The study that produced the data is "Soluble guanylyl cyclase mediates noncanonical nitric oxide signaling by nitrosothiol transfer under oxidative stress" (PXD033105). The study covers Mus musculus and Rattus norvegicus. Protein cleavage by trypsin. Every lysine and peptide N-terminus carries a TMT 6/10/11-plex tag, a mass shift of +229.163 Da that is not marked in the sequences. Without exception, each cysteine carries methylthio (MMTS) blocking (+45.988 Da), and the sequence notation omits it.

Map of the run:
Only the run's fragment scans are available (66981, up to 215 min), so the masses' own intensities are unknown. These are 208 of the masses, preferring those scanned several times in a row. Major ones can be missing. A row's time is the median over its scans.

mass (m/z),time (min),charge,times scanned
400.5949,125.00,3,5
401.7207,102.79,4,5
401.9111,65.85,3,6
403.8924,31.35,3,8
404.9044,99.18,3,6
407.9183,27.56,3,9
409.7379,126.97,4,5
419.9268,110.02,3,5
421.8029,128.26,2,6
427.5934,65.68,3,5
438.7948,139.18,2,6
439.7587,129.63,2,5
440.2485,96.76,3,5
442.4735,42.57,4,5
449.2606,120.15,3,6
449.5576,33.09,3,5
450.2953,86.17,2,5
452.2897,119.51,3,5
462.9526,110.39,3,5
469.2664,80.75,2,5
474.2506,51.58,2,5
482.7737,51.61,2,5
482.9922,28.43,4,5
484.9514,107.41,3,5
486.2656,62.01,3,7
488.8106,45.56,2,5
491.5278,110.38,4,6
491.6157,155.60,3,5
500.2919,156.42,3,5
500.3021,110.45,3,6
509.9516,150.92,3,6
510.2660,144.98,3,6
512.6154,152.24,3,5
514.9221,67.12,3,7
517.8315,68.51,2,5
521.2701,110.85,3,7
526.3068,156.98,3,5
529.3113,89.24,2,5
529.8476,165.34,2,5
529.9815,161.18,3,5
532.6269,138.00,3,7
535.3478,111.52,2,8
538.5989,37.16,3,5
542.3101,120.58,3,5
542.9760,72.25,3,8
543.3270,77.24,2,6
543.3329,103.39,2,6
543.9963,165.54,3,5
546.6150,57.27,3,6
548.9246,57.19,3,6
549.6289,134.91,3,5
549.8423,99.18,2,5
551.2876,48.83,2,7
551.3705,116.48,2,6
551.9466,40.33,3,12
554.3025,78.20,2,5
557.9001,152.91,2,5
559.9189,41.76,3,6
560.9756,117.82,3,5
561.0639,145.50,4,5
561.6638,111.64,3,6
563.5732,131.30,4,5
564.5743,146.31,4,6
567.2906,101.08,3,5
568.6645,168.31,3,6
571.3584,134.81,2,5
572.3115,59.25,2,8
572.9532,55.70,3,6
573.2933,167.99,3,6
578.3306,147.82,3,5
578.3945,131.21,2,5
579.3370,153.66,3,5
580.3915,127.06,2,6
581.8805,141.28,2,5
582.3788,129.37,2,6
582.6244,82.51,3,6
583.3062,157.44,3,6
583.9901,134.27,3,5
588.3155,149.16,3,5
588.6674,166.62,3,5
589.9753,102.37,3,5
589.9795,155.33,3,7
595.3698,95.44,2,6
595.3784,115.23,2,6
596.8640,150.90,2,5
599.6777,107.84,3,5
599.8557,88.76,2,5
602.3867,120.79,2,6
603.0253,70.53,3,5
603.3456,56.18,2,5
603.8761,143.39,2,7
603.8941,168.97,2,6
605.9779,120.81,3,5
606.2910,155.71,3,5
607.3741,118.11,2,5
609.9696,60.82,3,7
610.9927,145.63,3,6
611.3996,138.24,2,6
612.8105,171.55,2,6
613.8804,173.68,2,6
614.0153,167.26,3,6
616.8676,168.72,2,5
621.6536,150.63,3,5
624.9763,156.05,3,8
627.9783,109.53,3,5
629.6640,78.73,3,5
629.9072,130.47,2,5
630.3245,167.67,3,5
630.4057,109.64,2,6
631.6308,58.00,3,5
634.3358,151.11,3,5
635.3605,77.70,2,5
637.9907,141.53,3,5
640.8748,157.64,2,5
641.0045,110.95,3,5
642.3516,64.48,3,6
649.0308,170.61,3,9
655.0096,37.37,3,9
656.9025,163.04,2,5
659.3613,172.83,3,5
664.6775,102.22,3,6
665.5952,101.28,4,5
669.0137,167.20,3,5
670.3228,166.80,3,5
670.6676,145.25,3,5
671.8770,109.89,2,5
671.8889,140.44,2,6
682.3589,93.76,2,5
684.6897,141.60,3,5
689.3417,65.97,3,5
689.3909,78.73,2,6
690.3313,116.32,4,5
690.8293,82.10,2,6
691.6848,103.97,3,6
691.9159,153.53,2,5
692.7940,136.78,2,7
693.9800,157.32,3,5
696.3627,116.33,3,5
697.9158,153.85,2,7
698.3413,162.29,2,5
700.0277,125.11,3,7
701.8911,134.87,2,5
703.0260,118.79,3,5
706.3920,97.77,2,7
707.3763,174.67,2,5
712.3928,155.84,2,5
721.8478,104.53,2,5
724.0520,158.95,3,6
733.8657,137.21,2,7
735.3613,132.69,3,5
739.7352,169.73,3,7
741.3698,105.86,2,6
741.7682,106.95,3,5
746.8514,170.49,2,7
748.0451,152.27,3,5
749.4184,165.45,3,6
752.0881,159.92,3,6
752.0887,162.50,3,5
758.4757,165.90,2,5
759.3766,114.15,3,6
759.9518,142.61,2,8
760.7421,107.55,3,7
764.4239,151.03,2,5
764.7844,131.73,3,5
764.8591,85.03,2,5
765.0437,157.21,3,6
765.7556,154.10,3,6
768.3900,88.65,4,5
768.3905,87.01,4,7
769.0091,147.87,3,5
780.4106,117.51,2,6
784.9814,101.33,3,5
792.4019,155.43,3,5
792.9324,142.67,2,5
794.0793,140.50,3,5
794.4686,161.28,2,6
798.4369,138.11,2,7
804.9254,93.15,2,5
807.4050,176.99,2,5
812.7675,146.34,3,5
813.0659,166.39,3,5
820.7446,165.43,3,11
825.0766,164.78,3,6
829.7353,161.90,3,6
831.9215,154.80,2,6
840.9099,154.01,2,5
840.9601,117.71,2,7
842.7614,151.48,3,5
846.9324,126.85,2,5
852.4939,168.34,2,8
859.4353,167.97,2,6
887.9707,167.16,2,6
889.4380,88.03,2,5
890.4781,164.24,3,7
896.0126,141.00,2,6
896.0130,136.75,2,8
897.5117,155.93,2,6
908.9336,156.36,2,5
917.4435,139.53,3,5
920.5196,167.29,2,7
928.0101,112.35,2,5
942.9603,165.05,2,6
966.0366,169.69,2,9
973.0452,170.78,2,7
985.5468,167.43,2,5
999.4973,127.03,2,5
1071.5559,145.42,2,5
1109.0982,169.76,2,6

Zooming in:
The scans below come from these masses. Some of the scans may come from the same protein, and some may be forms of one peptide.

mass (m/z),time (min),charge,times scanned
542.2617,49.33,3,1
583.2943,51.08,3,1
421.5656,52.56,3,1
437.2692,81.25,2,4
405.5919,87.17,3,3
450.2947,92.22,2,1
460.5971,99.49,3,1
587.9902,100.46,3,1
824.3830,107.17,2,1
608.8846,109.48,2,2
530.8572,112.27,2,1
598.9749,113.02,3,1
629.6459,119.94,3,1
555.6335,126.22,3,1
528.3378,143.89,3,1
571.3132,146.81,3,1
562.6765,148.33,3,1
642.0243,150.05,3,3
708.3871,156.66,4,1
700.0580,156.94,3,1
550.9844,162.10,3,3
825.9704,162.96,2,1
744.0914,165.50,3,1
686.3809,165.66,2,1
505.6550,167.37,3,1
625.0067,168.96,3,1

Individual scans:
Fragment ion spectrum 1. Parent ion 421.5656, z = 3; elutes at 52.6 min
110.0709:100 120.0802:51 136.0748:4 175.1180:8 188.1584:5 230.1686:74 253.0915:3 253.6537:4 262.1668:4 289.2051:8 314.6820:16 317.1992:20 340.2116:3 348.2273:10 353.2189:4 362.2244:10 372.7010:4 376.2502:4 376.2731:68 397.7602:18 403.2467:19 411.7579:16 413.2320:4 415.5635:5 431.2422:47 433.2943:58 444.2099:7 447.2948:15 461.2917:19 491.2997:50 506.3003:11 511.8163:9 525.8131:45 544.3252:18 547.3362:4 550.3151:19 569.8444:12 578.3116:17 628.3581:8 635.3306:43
Assignments:
* 376.2731 = y(1)
* 491.2997 = y(2)
* 628.3581 = y(3)
* 314.6820 = y(3)²⁺
* 317.1992 = b(1)
* 431.2422 = b(2)
* 578.3116 = b(3)
* 635.3306 = b(4)
* 444.2099 = b(6)²⁺
* 413.2320 = b(2)-H2O
* 289.2051 = a(1)
* 403.2467 = a(2)
* 550.3151 = a(3)
* 415.5635 = precursor-H2O³⁺
* 253.0915 = int. HD
* 110.0709 = H immonium
* 120.0802 = F immonium
* 230.1686 = intact tag
Likeliest peptide: SNFGHDK (99%)
Source protein: Ribonuclease P protein subunit p40 (Rpp40, Q5BK64, Rattus norvegicus)

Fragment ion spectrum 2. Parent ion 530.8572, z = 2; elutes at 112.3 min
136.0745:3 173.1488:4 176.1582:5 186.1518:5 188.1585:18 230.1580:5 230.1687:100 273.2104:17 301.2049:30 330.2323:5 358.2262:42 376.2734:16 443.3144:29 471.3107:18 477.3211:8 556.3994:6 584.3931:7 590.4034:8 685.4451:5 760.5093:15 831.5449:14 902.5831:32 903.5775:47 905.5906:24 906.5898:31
Assignments:
* 760.5093 = y(6)
* 301.2049 = b(1)
* 273.2104 = a(1)
* 230.1687 = intact tag
Likeliest peptide: AVLLLFR (55%); alternatively another sequence or form (45%)
Source protein: Voltage-dependent L-type calcium channel subunit alpha-1C (Cacna1c, P22002, Rattus norvegicus) (or a close relative), if the peptide is right

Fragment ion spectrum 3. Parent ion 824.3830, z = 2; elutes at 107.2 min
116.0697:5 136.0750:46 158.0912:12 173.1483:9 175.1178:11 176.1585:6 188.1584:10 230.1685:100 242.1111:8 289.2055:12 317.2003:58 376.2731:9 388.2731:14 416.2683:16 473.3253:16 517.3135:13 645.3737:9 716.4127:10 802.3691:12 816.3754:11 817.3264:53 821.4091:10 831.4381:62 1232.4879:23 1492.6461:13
Assignments:
* 175.1178 = y(1)
* 817.3264 = y(7)
* 1232.4879 = y(11)
* 317.2003 = b(1)
* 416.2683 = b(2)
* 517.3135 = b(3)
* 645.3737 = b(4)
* 716.4127 = b(5)
* 831.4381 = b(6)
* 158.0912 = y(1)-NH3
* 289.2055 = a(1)
* 388.2731 = a(2)
* 136.0750 = Y immonium
* 230.1685 = intact tag
Likeliest peptide: SVTQADAGTYTCR (99%)
Source protein: Kin of IRRE-like protein 1 (Kirrel1, Q6X936, Rattus norvegicus)

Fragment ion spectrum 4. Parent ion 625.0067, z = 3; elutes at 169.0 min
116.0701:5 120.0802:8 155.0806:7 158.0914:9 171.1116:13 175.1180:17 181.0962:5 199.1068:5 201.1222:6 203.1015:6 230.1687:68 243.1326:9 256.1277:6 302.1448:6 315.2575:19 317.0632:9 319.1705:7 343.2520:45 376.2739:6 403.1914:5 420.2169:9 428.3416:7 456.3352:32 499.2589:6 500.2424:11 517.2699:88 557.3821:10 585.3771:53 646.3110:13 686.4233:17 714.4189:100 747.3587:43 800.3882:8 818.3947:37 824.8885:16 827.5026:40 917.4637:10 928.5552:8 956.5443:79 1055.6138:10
Assignments:
* 175.1180 = y(1)
* 319.1705 = y(3)
* 420.2169 = y(4)
* 517.2699 = y(5)
* 646.3110 = y(6)
* 747.3587 = y(7)
* 818.3947 = y(8)
* 917.4637 = y(9)
* 343.2520 = b(1)
* 456.3352 = b(2)
* 585.3771 = b(3)
* 714.4189 = b(4)
* 827.5026 = b(5)
* 956.5443 = b(6)
* 1055.6138 = b(7)
* 158.0914 = y(1)-NH3
* 302.1448 = y(3)-NH3
* 403.1914 = y(4)-NH3
* 499.2589 = y(5)-H2O
* 500.2424 = y(5)-NH3
* 800.3882 = y(8)-H2O
* 315.2575 = a(1)
* 428.3416 = a(2)
* 557.3821 = a(3)
* 686.4233 = a(4)
* 928.5552 = a(6)
* 171.1116 = int. VA
* 181.0962 = int. PT-H2O
* 199.1068 = int. PT
* 243.1326 = int. LE
* 256.1277 = int. PTG
* 230.1687 = intact tag
Likeliest peptide: LLEELEVATEPTGSR (99%)
Source protein: Immunoglobulin-binding protein 1 (Igbp1, O08836, Rattus norvegicus)

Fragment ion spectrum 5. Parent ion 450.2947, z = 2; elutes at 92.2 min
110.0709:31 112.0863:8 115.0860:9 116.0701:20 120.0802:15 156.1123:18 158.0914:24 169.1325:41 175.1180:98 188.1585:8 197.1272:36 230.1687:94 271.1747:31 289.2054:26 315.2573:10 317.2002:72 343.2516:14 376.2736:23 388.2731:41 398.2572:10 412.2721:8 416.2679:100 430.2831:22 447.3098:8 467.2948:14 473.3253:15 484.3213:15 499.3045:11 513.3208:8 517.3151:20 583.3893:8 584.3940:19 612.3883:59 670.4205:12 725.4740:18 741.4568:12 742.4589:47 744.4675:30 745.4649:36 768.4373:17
Assignments: none
Likeliest peptide: no peptide assigned

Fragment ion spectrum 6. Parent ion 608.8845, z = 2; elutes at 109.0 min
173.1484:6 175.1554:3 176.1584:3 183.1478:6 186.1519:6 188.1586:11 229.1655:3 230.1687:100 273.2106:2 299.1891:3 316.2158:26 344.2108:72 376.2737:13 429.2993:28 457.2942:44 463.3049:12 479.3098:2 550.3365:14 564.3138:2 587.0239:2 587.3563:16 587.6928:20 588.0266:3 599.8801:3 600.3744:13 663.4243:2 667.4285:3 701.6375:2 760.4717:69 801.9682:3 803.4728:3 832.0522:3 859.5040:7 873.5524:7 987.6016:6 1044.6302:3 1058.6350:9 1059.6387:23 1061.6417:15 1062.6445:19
Assignments:
* 376.2737 = y(1)
* 463.3049 = y(2)
* 550.3365 = y(3)
* 663.4243 = y(4)
* 760.4717 = y(5)
* 873.5524 = y(6)
* 344.2108 = b(1)
* 457.2942 = b(2)
* 667.4285 = b(4)
* 316.2158 = a(1)
* 429.2993 = a(2)
* 599.8801 = precursor-H2O²⁺
* 600.3744 = precursor-NH3²⁺
* 230.1687 = intact tag
Likeliest peptide: NLPLSSK (99%)
Source protein: Integrin beta-5 (Itgb5, O70309, Mus musculus)

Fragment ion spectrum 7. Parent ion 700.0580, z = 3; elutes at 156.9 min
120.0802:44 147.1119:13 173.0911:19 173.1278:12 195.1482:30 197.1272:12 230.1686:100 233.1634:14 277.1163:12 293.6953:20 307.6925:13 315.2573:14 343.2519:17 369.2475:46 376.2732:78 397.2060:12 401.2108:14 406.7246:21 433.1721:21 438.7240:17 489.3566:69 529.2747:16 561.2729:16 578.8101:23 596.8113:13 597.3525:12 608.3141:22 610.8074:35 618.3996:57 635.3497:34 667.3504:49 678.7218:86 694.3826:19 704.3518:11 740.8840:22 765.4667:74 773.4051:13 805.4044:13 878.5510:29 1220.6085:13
Assignments:
* 376.2732 = y(1)
* 489.3566 = y(2)
* 618.3996 = y(3)
* 765.4667 = y(4)
* 878.5510 = y(5)
* 343.2519 = b(1)
* 307.6925 = b(3)²⁺
* 438.7240 = b(5)²⁺
* 561.2729 = b(8)²⁺
* 1220.6085 = b(9)
* 610.8074 = b(9)²⁺
* 667.3504 = b(10)²⁺
* 740.8840 = b(11)²⁺
* 805.4044 = b(12)²⁺
* 597.3525 = b(3)-NH3
* 315.2573 = a(1)
* 678.7218 = precursor-CH4SO³⁺
* 694.3826 = precursor-NH3³⁺
* 277.1163 = int. FE
* 120.0802 = F immonium
* 230.1686 = intact tag
Likeliest peptide: IRDM[Oxidation]DSGTVLFEIK (99%)
Source protein: Protein unc-119 homolog A (Unc119, Q62885, Rattus norvegicus)

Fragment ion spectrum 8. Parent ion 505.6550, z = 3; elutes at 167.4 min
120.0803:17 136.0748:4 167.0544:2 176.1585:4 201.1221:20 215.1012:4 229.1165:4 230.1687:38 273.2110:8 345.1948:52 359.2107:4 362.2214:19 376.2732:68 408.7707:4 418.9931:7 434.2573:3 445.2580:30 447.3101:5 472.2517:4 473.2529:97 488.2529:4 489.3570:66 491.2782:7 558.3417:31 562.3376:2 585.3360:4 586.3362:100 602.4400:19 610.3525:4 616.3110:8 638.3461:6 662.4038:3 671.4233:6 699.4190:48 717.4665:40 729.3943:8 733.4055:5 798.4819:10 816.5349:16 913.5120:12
Assignments:
* 376.2732 = y(1)
* 489.3570 = y(2)
* 602.4400 = y(3)
* 717.4665 = y(4)
* 816.5349 = y(5)
* 408.7707 = y(5)²⁺
* 345.1948 = b(1)
* 473.2529 = b(2)
* 586.3362 = b(3)
* 699.4190 = b(4)
* 798.4819 = b(5)
* 913.5120 = b(6)
* 445.2580 = a(2)
* 558.3417 = a(3)
* 671.4233 = a(4)
* 201.1221 = int. DL-CO
* 215.1012 = int. VD
* 229.1165 = int. DL
* 230.1687 = intact tag
Likeliest peptide: DQLIVDLLK (99%)
Source protein: L-lactate dehydrogenase (Ldha, Q3THB4, Mus musculus)

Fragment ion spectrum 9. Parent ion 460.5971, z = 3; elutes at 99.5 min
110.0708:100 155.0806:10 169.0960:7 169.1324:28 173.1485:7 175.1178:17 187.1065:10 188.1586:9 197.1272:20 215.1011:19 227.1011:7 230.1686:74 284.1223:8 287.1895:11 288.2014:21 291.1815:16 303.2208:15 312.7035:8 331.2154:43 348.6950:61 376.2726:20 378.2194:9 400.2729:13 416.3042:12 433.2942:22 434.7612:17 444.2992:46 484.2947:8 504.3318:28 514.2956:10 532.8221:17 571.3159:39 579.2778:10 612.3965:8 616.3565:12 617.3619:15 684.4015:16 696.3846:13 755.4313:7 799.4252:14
Assignments:
* 175.1178 = y(1)
* 288.2014 = y(2)
* 514.2956 = y(4)
* 571.3159 = y(5)
* 684.4015 = y(6)
* 799.4252 = y(7)
* 331.2154 = b(1)
* 444.2992 = b(2)
* 291.1815 = b(3)²⁺
* 696.3846 = b(4)
* 348.6950 = b(4)²⁺
* 303.2208 = a(1)
* 416.3042 = a(2)
* 155.0806 = int. GP
* 227.1011 = int. PE
* 284.1223 = int. GPE
* 110.0708 = H immonium
* 230.1686 = intact tag
Likeliest peptide: TLHDIGPEIR (99%)
Source protein: Voltage-dependent L-type calcium channel subunit alpha-1C (Cacna1c, P22002, Rattus norvegicus) (or a close relative)

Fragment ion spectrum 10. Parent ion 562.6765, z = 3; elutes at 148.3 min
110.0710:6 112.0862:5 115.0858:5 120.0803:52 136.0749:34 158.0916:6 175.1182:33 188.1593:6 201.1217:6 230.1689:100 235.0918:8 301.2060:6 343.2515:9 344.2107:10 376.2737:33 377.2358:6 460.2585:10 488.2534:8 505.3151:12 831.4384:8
Assignments: none
Likeliest peptide: no peptide assigned

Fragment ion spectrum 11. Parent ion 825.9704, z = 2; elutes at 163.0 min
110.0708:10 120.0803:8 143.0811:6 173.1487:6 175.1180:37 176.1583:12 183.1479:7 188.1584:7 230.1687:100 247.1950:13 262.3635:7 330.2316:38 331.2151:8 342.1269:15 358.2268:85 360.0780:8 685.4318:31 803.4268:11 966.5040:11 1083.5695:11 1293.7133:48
Assignments:
* 175.1180 = y(1)
* 685.4318 = y(6)
* 1083.5695 = y(10)
* 1293.7133 = y(12)
* 358.2268 = b(1)
* 966.5040 = b(7)
* 330.2316 = a(1)
* 342.1269 = int. PED
* 230.1687 = intact tag
Likeliest peptide: QPIGPEDVLGLQR (90%)
Source protein: Protein unc-119 homolog A (Unc119, Q62885, Rattus norvegicus)

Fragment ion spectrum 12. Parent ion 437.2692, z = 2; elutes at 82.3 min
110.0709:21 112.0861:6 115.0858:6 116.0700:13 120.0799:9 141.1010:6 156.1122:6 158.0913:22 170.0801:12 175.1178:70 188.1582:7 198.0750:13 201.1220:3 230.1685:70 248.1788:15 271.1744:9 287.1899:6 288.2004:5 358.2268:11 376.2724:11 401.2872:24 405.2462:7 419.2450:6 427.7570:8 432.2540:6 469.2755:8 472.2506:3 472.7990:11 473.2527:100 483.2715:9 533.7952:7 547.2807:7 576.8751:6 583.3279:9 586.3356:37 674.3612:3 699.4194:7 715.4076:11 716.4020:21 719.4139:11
Assignments: none
Likeliest peptide: unidentified

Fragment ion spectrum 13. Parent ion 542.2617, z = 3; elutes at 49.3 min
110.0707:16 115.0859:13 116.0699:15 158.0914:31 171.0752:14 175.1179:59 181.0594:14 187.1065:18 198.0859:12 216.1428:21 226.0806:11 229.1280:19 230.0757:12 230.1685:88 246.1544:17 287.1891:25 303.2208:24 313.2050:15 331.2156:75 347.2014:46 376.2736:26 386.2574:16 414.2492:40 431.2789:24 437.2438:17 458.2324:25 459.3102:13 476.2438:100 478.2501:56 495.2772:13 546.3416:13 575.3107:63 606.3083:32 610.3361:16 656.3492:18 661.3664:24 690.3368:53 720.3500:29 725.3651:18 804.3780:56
Assignments:
* 175.1179 = y(1)
* 246.1544 = y(2)
* 347.2014 = y(3)
* 476.2438 = y(4)
* 575.3107 = y(5)
* 690.3368 = y(6)
* 804.3780 = y(7)
* 331.2156 = b(1)
* 478.2501 = b(2)
* 606.3083 = b(3)
* 720.3500 = b(4)
* 158.0914 = y(1)-NH3
* 229.1280 = y(2)-NH3
* 458.2324 = y(4)-H2O
* 414.2492 = b(2)-CH4SO
* 656.3492 = b(4)-CH4SO
* 303.2208 = a(1)
* 230.0757 = int. ND
* 230.1685 = intact tag
Likeliest peptide: TM[Oxidation]QNTNDVETAR (99%)
Source protein: Catenin beta-1 (Ctnnb1, Q9WU82, Rattus norvegicus)

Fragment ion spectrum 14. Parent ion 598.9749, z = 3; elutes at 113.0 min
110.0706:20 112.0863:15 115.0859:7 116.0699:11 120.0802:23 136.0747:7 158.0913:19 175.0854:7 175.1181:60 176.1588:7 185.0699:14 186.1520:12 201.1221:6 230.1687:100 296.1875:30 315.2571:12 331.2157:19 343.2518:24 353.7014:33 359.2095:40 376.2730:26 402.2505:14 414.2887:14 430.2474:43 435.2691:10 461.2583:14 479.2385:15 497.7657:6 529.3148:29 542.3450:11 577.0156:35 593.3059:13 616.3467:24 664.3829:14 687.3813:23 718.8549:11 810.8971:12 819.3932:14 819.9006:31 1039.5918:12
Assignments:
* 175.1181 = y(1)
* 331.2157 = y(2)
* 296.1875 = y(4)²⁺
* 353.7014 = y(5)²⁺
* 718.8549 = y(13)²⁺
* 359.2095 = b(1)
* 430.2474 = b(2)
* 529.3148 = b(3)
* 616.3467 = b(4)
* 687.3813 = b(5)
* 810.8971 = b(13)²⁺
* 158.0913 = y(1)-NH3
* 461.2583 = y(3)-NH3
* 402.2505 = a(2)
* 112.0863 = R-NH3 immonium
* 120.0802 = F immonium
* 230.1687 = intact tag
Likeliest peptide: EAVSAASEDDIFRR (99%)
Source protein: Voltage-dependent L-type calcium channel subunit alpha-1C (Cacna1c, P22002, Rattus norvegicus)

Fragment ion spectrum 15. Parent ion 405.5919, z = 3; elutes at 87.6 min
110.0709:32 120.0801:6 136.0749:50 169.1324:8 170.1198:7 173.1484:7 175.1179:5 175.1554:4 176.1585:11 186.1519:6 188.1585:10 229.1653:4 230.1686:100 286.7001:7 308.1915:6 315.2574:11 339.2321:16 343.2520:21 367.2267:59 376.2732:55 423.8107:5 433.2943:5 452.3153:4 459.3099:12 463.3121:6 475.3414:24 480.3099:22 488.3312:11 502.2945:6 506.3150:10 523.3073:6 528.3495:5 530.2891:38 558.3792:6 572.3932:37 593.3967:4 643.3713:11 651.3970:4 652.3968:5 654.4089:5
Assignments: none
Likeliest peptide: unknown

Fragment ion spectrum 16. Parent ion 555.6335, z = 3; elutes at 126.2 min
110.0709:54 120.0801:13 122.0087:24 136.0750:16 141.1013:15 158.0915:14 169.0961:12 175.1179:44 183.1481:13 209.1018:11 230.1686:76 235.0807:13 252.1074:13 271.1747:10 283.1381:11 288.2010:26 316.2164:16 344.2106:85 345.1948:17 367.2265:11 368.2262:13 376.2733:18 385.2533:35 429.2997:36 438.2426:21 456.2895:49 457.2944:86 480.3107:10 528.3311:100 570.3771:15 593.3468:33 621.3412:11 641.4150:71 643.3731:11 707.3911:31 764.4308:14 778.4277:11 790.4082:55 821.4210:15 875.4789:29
Assignments:
* 175.1179 = y(1)
* 288.2010 = y(2)
* 385.2533 = y(3)
* 456.2895 = y(4)
* 593.3468 = y(5)
* 707.3911 = y(6)
* 778.4277 = y(7)
* 875.4789 = y(8)
* 438.2426 = y(8)²⁺
* 344.2106 = b(1)
* 457.2944 = b(2)
* 528.3311 = b(3)
* 641.4150 = b(4)
* 790.4082 = b(5)
* 158.0915 = y(1)-NH3
* 271.1747 = y(2)-NH3
* 368.2262 = y(3)-NH3
* 316.2164 = a(1)
* 429.2997 = a(2)
* 141.1013 = int. PA-CO
* 169.0961 = int. PA
* 209.1018 = int. HA
* 252.1074 = int. NH
* 283.1381 = int. PAN
* 110.0709 = H immonium
* 230.1686 = intact tag
Likeliest peptide: NLALCPANHAPLR (99%)
Source protein: Catenin beta-1 (Ctnnb1, Q9WU82, Rattus norvegicus)

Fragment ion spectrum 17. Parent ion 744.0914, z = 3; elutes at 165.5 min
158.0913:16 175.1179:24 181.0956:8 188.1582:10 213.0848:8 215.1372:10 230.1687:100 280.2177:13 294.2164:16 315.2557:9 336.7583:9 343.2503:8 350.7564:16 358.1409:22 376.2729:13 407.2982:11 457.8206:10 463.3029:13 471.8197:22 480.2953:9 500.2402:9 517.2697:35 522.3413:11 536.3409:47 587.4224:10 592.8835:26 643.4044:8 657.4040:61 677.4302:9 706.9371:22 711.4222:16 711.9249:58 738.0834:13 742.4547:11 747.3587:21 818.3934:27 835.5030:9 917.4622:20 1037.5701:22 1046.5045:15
Against scan 4, the neutral mass is about 357.25 Da heavier. Recurring here: that scan's y(1), y(5), y(7), y(8) and y(9).
Assignments:
* 175.1179 = y(1)
* 517.2697 = y(5)
* 747.3587 = y(7)
* 818.3934 = y(8)
* 917.4622 = y(9)
* 1046.5045 = y(10)
* 587.4224 = b(1)
* 294.2164 = b(1)²⁺
* 350.7564 = b(2)²⁺
* 407.2982 = b(3)²⁺
* 471.8197 = b(4)²⁺
* 536.3409 = b(5)²⁺
* 592.8835 = b(6)²⁺
* 657.4040 = b(7)²⁺
* 706.9371 = b(8)²⁺
* 742.4547 = b(9)²⁺
* 158.0913 = y(1)-NH3
* 500.2402 = y(5)-NH3
* 463.3029 = b(4)-NH3²⁺
* 738.0834 = precursor-H2O³⁺
* 230.1687 = intact tag
Likeliest peptide: KLLEELEVATEPTGSR (99%)
Source protein: Immunoglobulin-binding protein 1 (Igbp1, O08836, Rattus norvegicus)

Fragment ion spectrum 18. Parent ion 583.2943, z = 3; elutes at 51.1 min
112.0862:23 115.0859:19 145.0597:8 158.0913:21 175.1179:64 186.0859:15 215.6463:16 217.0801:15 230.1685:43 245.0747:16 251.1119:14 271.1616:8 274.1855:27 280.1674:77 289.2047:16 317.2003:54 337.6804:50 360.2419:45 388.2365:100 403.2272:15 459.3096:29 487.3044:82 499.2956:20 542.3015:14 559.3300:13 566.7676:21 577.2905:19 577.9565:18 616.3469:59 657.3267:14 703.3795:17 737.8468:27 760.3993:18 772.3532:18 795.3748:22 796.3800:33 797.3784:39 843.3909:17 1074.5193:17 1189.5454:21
Assignments:
* 175.1179 = y(1)
* 274.1855 = y(2)
* 215.6463 = y(3)²⁺
* 559.3300 = y(4)
* 280.1674 = y(4)²⁺
* 337.6804 = y(5)²⁺
* 566.7676 = y(10)²⁺
* 317.2003 = b(1)
* 388.2365 = b(2)
* 487.3044 = b(3)
* 616.3469 = b(4)
* 703.3795 = b(5)
* 760.3993 = b(6)
* 1074.5193 = b(9)
* 1189.5454 = b(10)
* 737.8468 = b(12)²⁺
* 158.0913 = y(1)-NH3
* 542.3015 = y(4)-NH3
* 271.1616 = y(4)-H2O²⁺
* 657.3267 = y(5)-NH3
* 772.3532 = y(6)-NH3
* 843.3909 = y(7)-NH3
* 289.2047 = a(1)
* 360.2419 = a(2)
* 459.3096 = a(3)
* 577.2905 = precursor-H2O³⁺
* 145.0597 = int. SG
* 186.0859 = int. GQ
* 217.0801 = int. ES
* 245.0747 = int. DE
* 112.0862 = R-NH3 immonium
* 230.1685 = intact tag
Likeliest peptide: SAVESGQADDERVR (99%)
Source protein: Immunoglobulin-binding protein 1 (Igbp1, O08836, Rattus norvegicus) (or a close relative)

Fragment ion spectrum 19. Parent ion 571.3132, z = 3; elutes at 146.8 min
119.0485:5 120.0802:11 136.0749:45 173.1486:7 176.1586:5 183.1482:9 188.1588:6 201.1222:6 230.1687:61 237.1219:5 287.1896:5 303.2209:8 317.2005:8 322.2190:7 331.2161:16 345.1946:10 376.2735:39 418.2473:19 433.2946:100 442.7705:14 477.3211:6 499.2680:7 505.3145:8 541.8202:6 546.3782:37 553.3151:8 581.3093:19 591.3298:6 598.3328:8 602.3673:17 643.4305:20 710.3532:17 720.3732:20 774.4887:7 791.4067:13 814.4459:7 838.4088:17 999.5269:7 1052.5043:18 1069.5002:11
Assignments:
* 376.2735 = y(1)
* 433.2946 = y(2)
* 546.3782 = y(3)
* 643.4305 = y(4)
* 322.2190 = y(4)²⁺
* 331.2161 = b(1)
* 591.3298 = b(3)
* 720.3732 = b(4)
* 791.4067 = b(5)
* 1069.5002 = b(7)
* 303.2209 = a(1)
* 136.0749 = Y immonium
* 230.1687 = intact tag
Likeliest peptide: TPYEAYDPIGK (99%)
Source protein: Kin of IRRE-like protein 1 (Kirrel1, Q6X936, Rattus norvegicus)

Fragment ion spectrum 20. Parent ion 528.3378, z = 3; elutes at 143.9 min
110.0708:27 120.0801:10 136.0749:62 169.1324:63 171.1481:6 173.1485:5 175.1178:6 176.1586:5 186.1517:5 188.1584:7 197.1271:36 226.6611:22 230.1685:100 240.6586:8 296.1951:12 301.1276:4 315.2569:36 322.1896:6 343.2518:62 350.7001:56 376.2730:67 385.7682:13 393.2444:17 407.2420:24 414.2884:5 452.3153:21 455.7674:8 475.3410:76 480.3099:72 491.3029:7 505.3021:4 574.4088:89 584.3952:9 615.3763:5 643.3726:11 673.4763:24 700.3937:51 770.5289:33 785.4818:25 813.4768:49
Assignments:
* 376.2730 = y(1)
* 475.3410 = y(2)
* 574.4088 = y(3)
* 673.4763 = y(4)
* 770.5289 = y(5)
* 385.7682 = y(5)²⁺
* 343.2518 = b(1)
* 480.3099 = b(2)
* 240.6586 = b(2)²⁺
* 643.3726 = b(3)
* 322.1896 = b(3)²⁺
* 700.3937 = b(4)
* 350.7001 = b(4)²⁺
* 813.4768 = b(5)
* 407.2420 = b(5)²⁺
* 455.7674 = b(6)²⁺
* 505.3021 = b(7)²⁺
* 315.2569 = a(1)
* 452.3153 = a(2)
* 615.3763 = a(3)
* 785.4818 = a(5)
* 169.1324 = int. PV-CO
* 197.1271 = int. PV
* 296.1951 = int. PVV
* 301.1276 = int. HY
* 110.0708 = H immonium
* 136.0749 = Y immonium
* 230.1685 = intact tag
Likeliest peptide: LHYGLPVVVK (99%)
Source protein: Catenin beta-1 (Ctnnb1, Q9WU82, Rattus norvegicus)

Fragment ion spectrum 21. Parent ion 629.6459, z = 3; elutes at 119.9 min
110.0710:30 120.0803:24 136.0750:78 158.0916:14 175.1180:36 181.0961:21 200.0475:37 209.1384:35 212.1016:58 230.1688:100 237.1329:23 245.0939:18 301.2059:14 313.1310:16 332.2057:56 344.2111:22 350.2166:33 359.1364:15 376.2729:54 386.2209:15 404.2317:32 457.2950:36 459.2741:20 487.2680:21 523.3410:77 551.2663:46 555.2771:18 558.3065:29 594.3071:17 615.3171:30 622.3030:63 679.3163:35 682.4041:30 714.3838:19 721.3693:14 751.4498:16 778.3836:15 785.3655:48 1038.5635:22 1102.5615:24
Assignments:
* 175.1180 = y(1)
* 679.3163 = y(6)
* 778.3836 = y(7)
* 1102.5615 = y(10)
* 404.2317 = b(2)
* 551.2663 = b(3)
* 622.3030 = b(4)
* 785.3655 = b(5)
* 158.0916 = y(1)-NH3
* 615.3171 = y(6)-CH4SO
* 714.3838 = y(7)-CH4SO
* 1038.5635 = y(10)-CH4SO
* 386.2209 = b(2)-H2O
* 487.2680 = b(3)-CH4SO
* 558.3065 = b(4)-CH4SO
* 721.3693 = b(5)-CH4SO
* 594.3071 = a(4)
* 136.0750 = Y immonium
* 230.1688 = intact tag
Likeliest peptide: SSM[Oxidation]AYPNLVAM[Oxidation]ASQR (99%)
Source protein: Immunoglobulin-binding protein 1 (Igbp1, O08836, Rattus norvegicus)

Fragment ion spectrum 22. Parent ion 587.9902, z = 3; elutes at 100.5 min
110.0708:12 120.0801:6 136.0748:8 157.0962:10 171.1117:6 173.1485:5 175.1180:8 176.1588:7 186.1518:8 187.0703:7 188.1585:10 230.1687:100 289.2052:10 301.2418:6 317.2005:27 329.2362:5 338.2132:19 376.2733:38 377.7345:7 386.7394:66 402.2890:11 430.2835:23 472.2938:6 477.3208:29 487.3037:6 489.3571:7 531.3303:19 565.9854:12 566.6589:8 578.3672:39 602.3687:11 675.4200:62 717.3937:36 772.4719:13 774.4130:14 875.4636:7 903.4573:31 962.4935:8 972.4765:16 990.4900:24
Assignments:
* 376.2733 = y(1)
* 477.3208 = y(2)
* 578.3672 = y(3)
* 675.4200 = y(4)
* 338.2132 = y(4)²⁺
* 772.4719 = y(5)
* 386.7394 = y(5)²⁺
* 317.2005 = b(1)
* 430.2835 = b(2)
* 531.3303 = b(3)
* 602.3687 = b(4)
* 717.3937 = b(5)
* 774.4130 = b(6)
* 903.4573 = b(7)
* 990.4900 = b(8)
* 377.7345 = y(5)-H2O²⁺
* 972.4765 = b(8)-H2O
* 289.2052 = a(1)
* 402.2890 = a(2)
* 875.4636 = a(7)
* 962.4935 = a(8)
* 187.0703 = int. AD
* 230.1687 = intact tag
Likeliest peptide: SITADGESPPTTK (99%)
Source protein: Voltage-dependent L-type calcium channel subunit alpha-1C (Cacna1c, P22002, Rattus norvegicus)

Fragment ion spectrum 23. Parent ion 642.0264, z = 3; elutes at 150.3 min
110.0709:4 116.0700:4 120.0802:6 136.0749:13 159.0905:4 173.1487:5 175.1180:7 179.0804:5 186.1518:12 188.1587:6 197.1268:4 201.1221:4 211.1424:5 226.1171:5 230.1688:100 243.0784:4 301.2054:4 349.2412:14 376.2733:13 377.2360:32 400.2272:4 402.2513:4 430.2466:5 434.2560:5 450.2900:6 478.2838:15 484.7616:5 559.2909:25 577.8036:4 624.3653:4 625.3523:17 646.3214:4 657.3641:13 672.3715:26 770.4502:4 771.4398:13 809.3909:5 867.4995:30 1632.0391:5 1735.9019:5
Assignments:
* 175.1180 = y(1)
* 400.2272 = y(3)
* 657.3641 = y(6)
* 770.4502 = y(7)
* 867.4995 = y(8)
* 434.2560 = y(8)²⁺
* 301.2054 = b(1)
* 430.2466 = b(2)
* 559.2909 = b(3)
* 672.3715 = b(4)
* 771.4398 = b(5)
* 402.2513 = a(2)
* 230.1688 = intact tag
Likeliest peptide: AEELVNTAPLTGVPQR (99%)
Source protein: Transmembrane protein 132A (Tmem132a, Q80WF4, Rattus norvegicus)

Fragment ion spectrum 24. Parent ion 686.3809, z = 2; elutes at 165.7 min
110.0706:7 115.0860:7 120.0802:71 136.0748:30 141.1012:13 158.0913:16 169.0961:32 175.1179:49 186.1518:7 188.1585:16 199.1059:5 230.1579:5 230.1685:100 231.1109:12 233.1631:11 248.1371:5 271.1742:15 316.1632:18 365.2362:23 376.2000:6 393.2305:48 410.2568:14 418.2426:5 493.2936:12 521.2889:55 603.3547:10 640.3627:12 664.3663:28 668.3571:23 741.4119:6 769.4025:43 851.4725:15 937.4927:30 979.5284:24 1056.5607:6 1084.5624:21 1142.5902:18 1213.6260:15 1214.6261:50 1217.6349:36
Assignments:
* 175.1179 = y(1)
* 603.3547 = y(5)
* 851.4725 = y(7)
* 979.5284 = y(8)
* 393.2305 = b(1)
* 521.2889 = b(2)
* 668.3571 = b(3)
* 769.4025 = b(4)
* 937.4927 = b(6)
* 1084.5624 = b(7)
* 158.0913 = y(1)-NH3
* 271.1742 = y(2)-NH3
* 418.2426 = y(3)-NH3
* 365.2362 = a(1)
* 493.2936 = a(2)
* 640.3627 = a(3)
* 741.4119 = a(4)
* 1056.5607 = a(7)
* 141.1012 = int. PA-CO
* 169.0961 = int. PA
* 199.1059 = int. TP
* 316.1632 = int. PAF
* 120.0802 = F immonium
* 136.0748 = Y immonium
* 230.1685 = intact tag
Likeliest peptide: YQFTPAFLR (99%)
Source protein: Protein unc-119 homolog A (Unc119, Q62885, Rattus norvegicus) (or a close relative)

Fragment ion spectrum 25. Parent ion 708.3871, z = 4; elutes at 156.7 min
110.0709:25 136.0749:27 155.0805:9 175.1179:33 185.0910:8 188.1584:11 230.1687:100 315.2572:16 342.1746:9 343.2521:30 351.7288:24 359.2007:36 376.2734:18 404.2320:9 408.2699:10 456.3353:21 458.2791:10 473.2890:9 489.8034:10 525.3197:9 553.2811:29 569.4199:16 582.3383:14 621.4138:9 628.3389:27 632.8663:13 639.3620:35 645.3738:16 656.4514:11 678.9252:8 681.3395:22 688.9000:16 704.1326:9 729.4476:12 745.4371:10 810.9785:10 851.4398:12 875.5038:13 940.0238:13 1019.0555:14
Assignments:
* 175.1179 = y(1)
* 359.2007 = y(3)
* 553.2811 = y(5)
* 681.3395 = y(6)
* 851.4398 = y(8)
* 343.2521 = b(1)
* 456.3353 = b(2)
* 569.4199 = b(3)
* 656.4514 = b(4)
* 621.4138 = b(7)²⁺
* 678.9252 = b(8)²⁺
* 729.4476 = b(9)²⁺
* 810.9785 = b(10)²⁺
* 875.5038 = b(11)²⁺
* 940.0238 = b(12)²⁺
* 1019.0555 = b(14)²⁺
* 342.1746 = y(3)-NH3
* 315.2572 = a(1)
* 704.1326 = precursor-NH3⁴⁺
* 185.0910 = int. PS
* 473.2890 = int. DK
* 110.0709 = H immonium
* 136.0749 = Y immonium
* 230.1687 = intact tag
Likeliest peptide: LILSLDKDTYEETGLQGHPSR (99%)
Source protein: Ribonuclease P protein subunit p40 (Rpp40, Q5BK64, Rattus norvegicus)

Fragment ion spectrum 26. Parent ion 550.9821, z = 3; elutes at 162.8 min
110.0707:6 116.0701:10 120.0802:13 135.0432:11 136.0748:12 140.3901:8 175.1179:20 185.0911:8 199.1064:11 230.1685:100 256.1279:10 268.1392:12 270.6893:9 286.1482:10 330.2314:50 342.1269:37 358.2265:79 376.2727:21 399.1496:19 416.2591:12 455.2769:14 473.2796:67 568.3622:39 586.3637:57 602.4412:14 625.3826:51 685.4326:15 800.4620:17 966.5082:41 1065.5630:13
Same neutral mass as scan 11, in a different charge state and at about the same time. Shared peaks include that scan's b(1), b(7), y(1) and y(6).
Assignments:
* 175.1179 = y(1)
* 416.2591 = y(3)
* 473.2796 = y(4)
* 586.3637 = y(5)
* 685.4326 = y(6)
* 800.4620 = y(7)
* 358.2265 = b(1)
* 455.2769 = b(2)
* 568.3622 = b(3)
* 625.3826 = b(4)
* 966.5082 = b(7)
* 1065.5630 = b(8)
* 286.1482 = y(2)-NH3
* 330.2314 = a(1)
* 342.1269 = int. PED
* 399.1496 = int. GPED
* 230.1685 = intact tag
Likeliest peptide: QPIGPEDVLGLQR (99%)
Source protein: Protein unc-119 homolog A (Unc119, Q62885, Rattus norvegicus)

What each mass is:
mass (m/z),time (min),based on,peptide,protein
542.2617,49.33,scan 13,TM[Oxidation]QNTNDVETAR,Ctnnb1
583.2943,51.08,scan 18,SAVESGQADDERVR,Igbp1 (or a close relative)
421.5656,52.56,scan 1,SNFGHDK,Rpp40
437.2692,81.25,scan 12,unknown,-
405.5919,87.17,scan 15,unknown,-
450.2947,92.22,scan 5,unknown,-
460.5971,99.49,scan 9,TLHDIGPEIR,Cacna1c (or a close relative)
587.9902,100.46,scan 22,SITADGESPPTTK,Cacna1c
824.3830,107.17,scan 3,SVTQADAGTYTCR,Kirrel1
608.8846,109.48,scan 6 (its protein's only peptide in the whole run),NLPLSSK,Itgb5 (rests on one peptide)
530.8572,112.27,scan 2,AVLLLFR (uncertain),"Cacna1c (or a close relative), if the peptide is right"
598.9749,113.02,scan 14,EAVSAASEDDIFRR,Cacna1c
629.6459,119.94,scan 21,SSM[Oxidation]AYPNLVAM[Oxidation]ASQR,Igbp1
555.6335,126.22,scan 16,NLALCPANHAPLR,Ctnnb1
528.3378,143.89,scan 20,LHYGLPVVVK,Ctnnb1
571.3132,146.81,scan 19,TPYEAYDPIGK,Kirrel1
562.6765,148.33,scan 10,unknown,-
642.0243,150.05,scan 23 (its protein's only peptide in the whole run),AEELVNTAPLTGVPQR,Tmem132a (rests on one peptide)
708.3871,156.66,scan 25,LILSLDKDTYEETGLQGHPSR,Rpp40
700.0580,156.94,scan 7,IRDM[Oxidation]DSGTVLFEIK,Unc119
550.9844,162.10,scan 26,QPIGPEDVLGLQR,Unc119
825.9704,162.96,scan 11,QPIGPEDVLGLQR,Unc119
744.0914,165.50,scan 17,KLLEELEVATEPTGSR,Igbp1
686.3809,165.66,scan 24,YQFTPAFLR,Unc119 (or a close relative)
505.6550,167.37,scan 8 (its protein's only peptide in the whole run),DQLIVDLLK,Ldha (rests on one peptide)
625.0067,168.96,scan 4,LLEELEVATEPTGSR,Igbp1

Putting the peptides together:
- Scans 1 and 25: 2 peptides of Ribonuclease P protein subunit p40 (Rpp40, Q5BK64, Rattus norvegicus). These scans cover residues 20-26 and 115-135 of its 363 residues.
- Scans 3 and 19: 2 peptides of Kin of IRRE-like protein 1 (Kirrel1, Q6X936, Rattus norvegicus). These scans cover residues 392-404 and 751-761 of its 789 residues.
- Scans 4, 17, 18 and 21: 4 peptides of Immunoglobulin-binding protein 1 (Igbp1, O08836, Rattus norvegicus). These scans cover residues 22-37, 142-156 and 178-191 of its 340 residues. 1 of the peptides could also come from a close relative.
- Scans 7, 11, 24 and 26: 3 peptides of Protein unc-119 homolog A (Unc119, Q62885, Rattus norvegicus). These scans cover residues 58-70, 93-106 and 131-139 of its 240 residues. 1 of the peptides could also come from a close relative.
- Scans 9, 14 and 22: 3 peptides of Voltage-dependent L-type calcium channel subunit alpha-1C (Cacna1c, P22002, Rattus norvegicus). These scans cover residues 838-850, 1686-1695 and 1714-1727 of its 2169 residues. 1 of the peptides could also come from a close relative. Scan 2 may belong here too.
- Scans 13, 16 and 20: 3 peptides of Catenin beta-1 (Ctnnb1, Q9WU82, Rattus norvegicus). These scans cover residues 201-212, 487-496 and 516-528 of its 781 residues.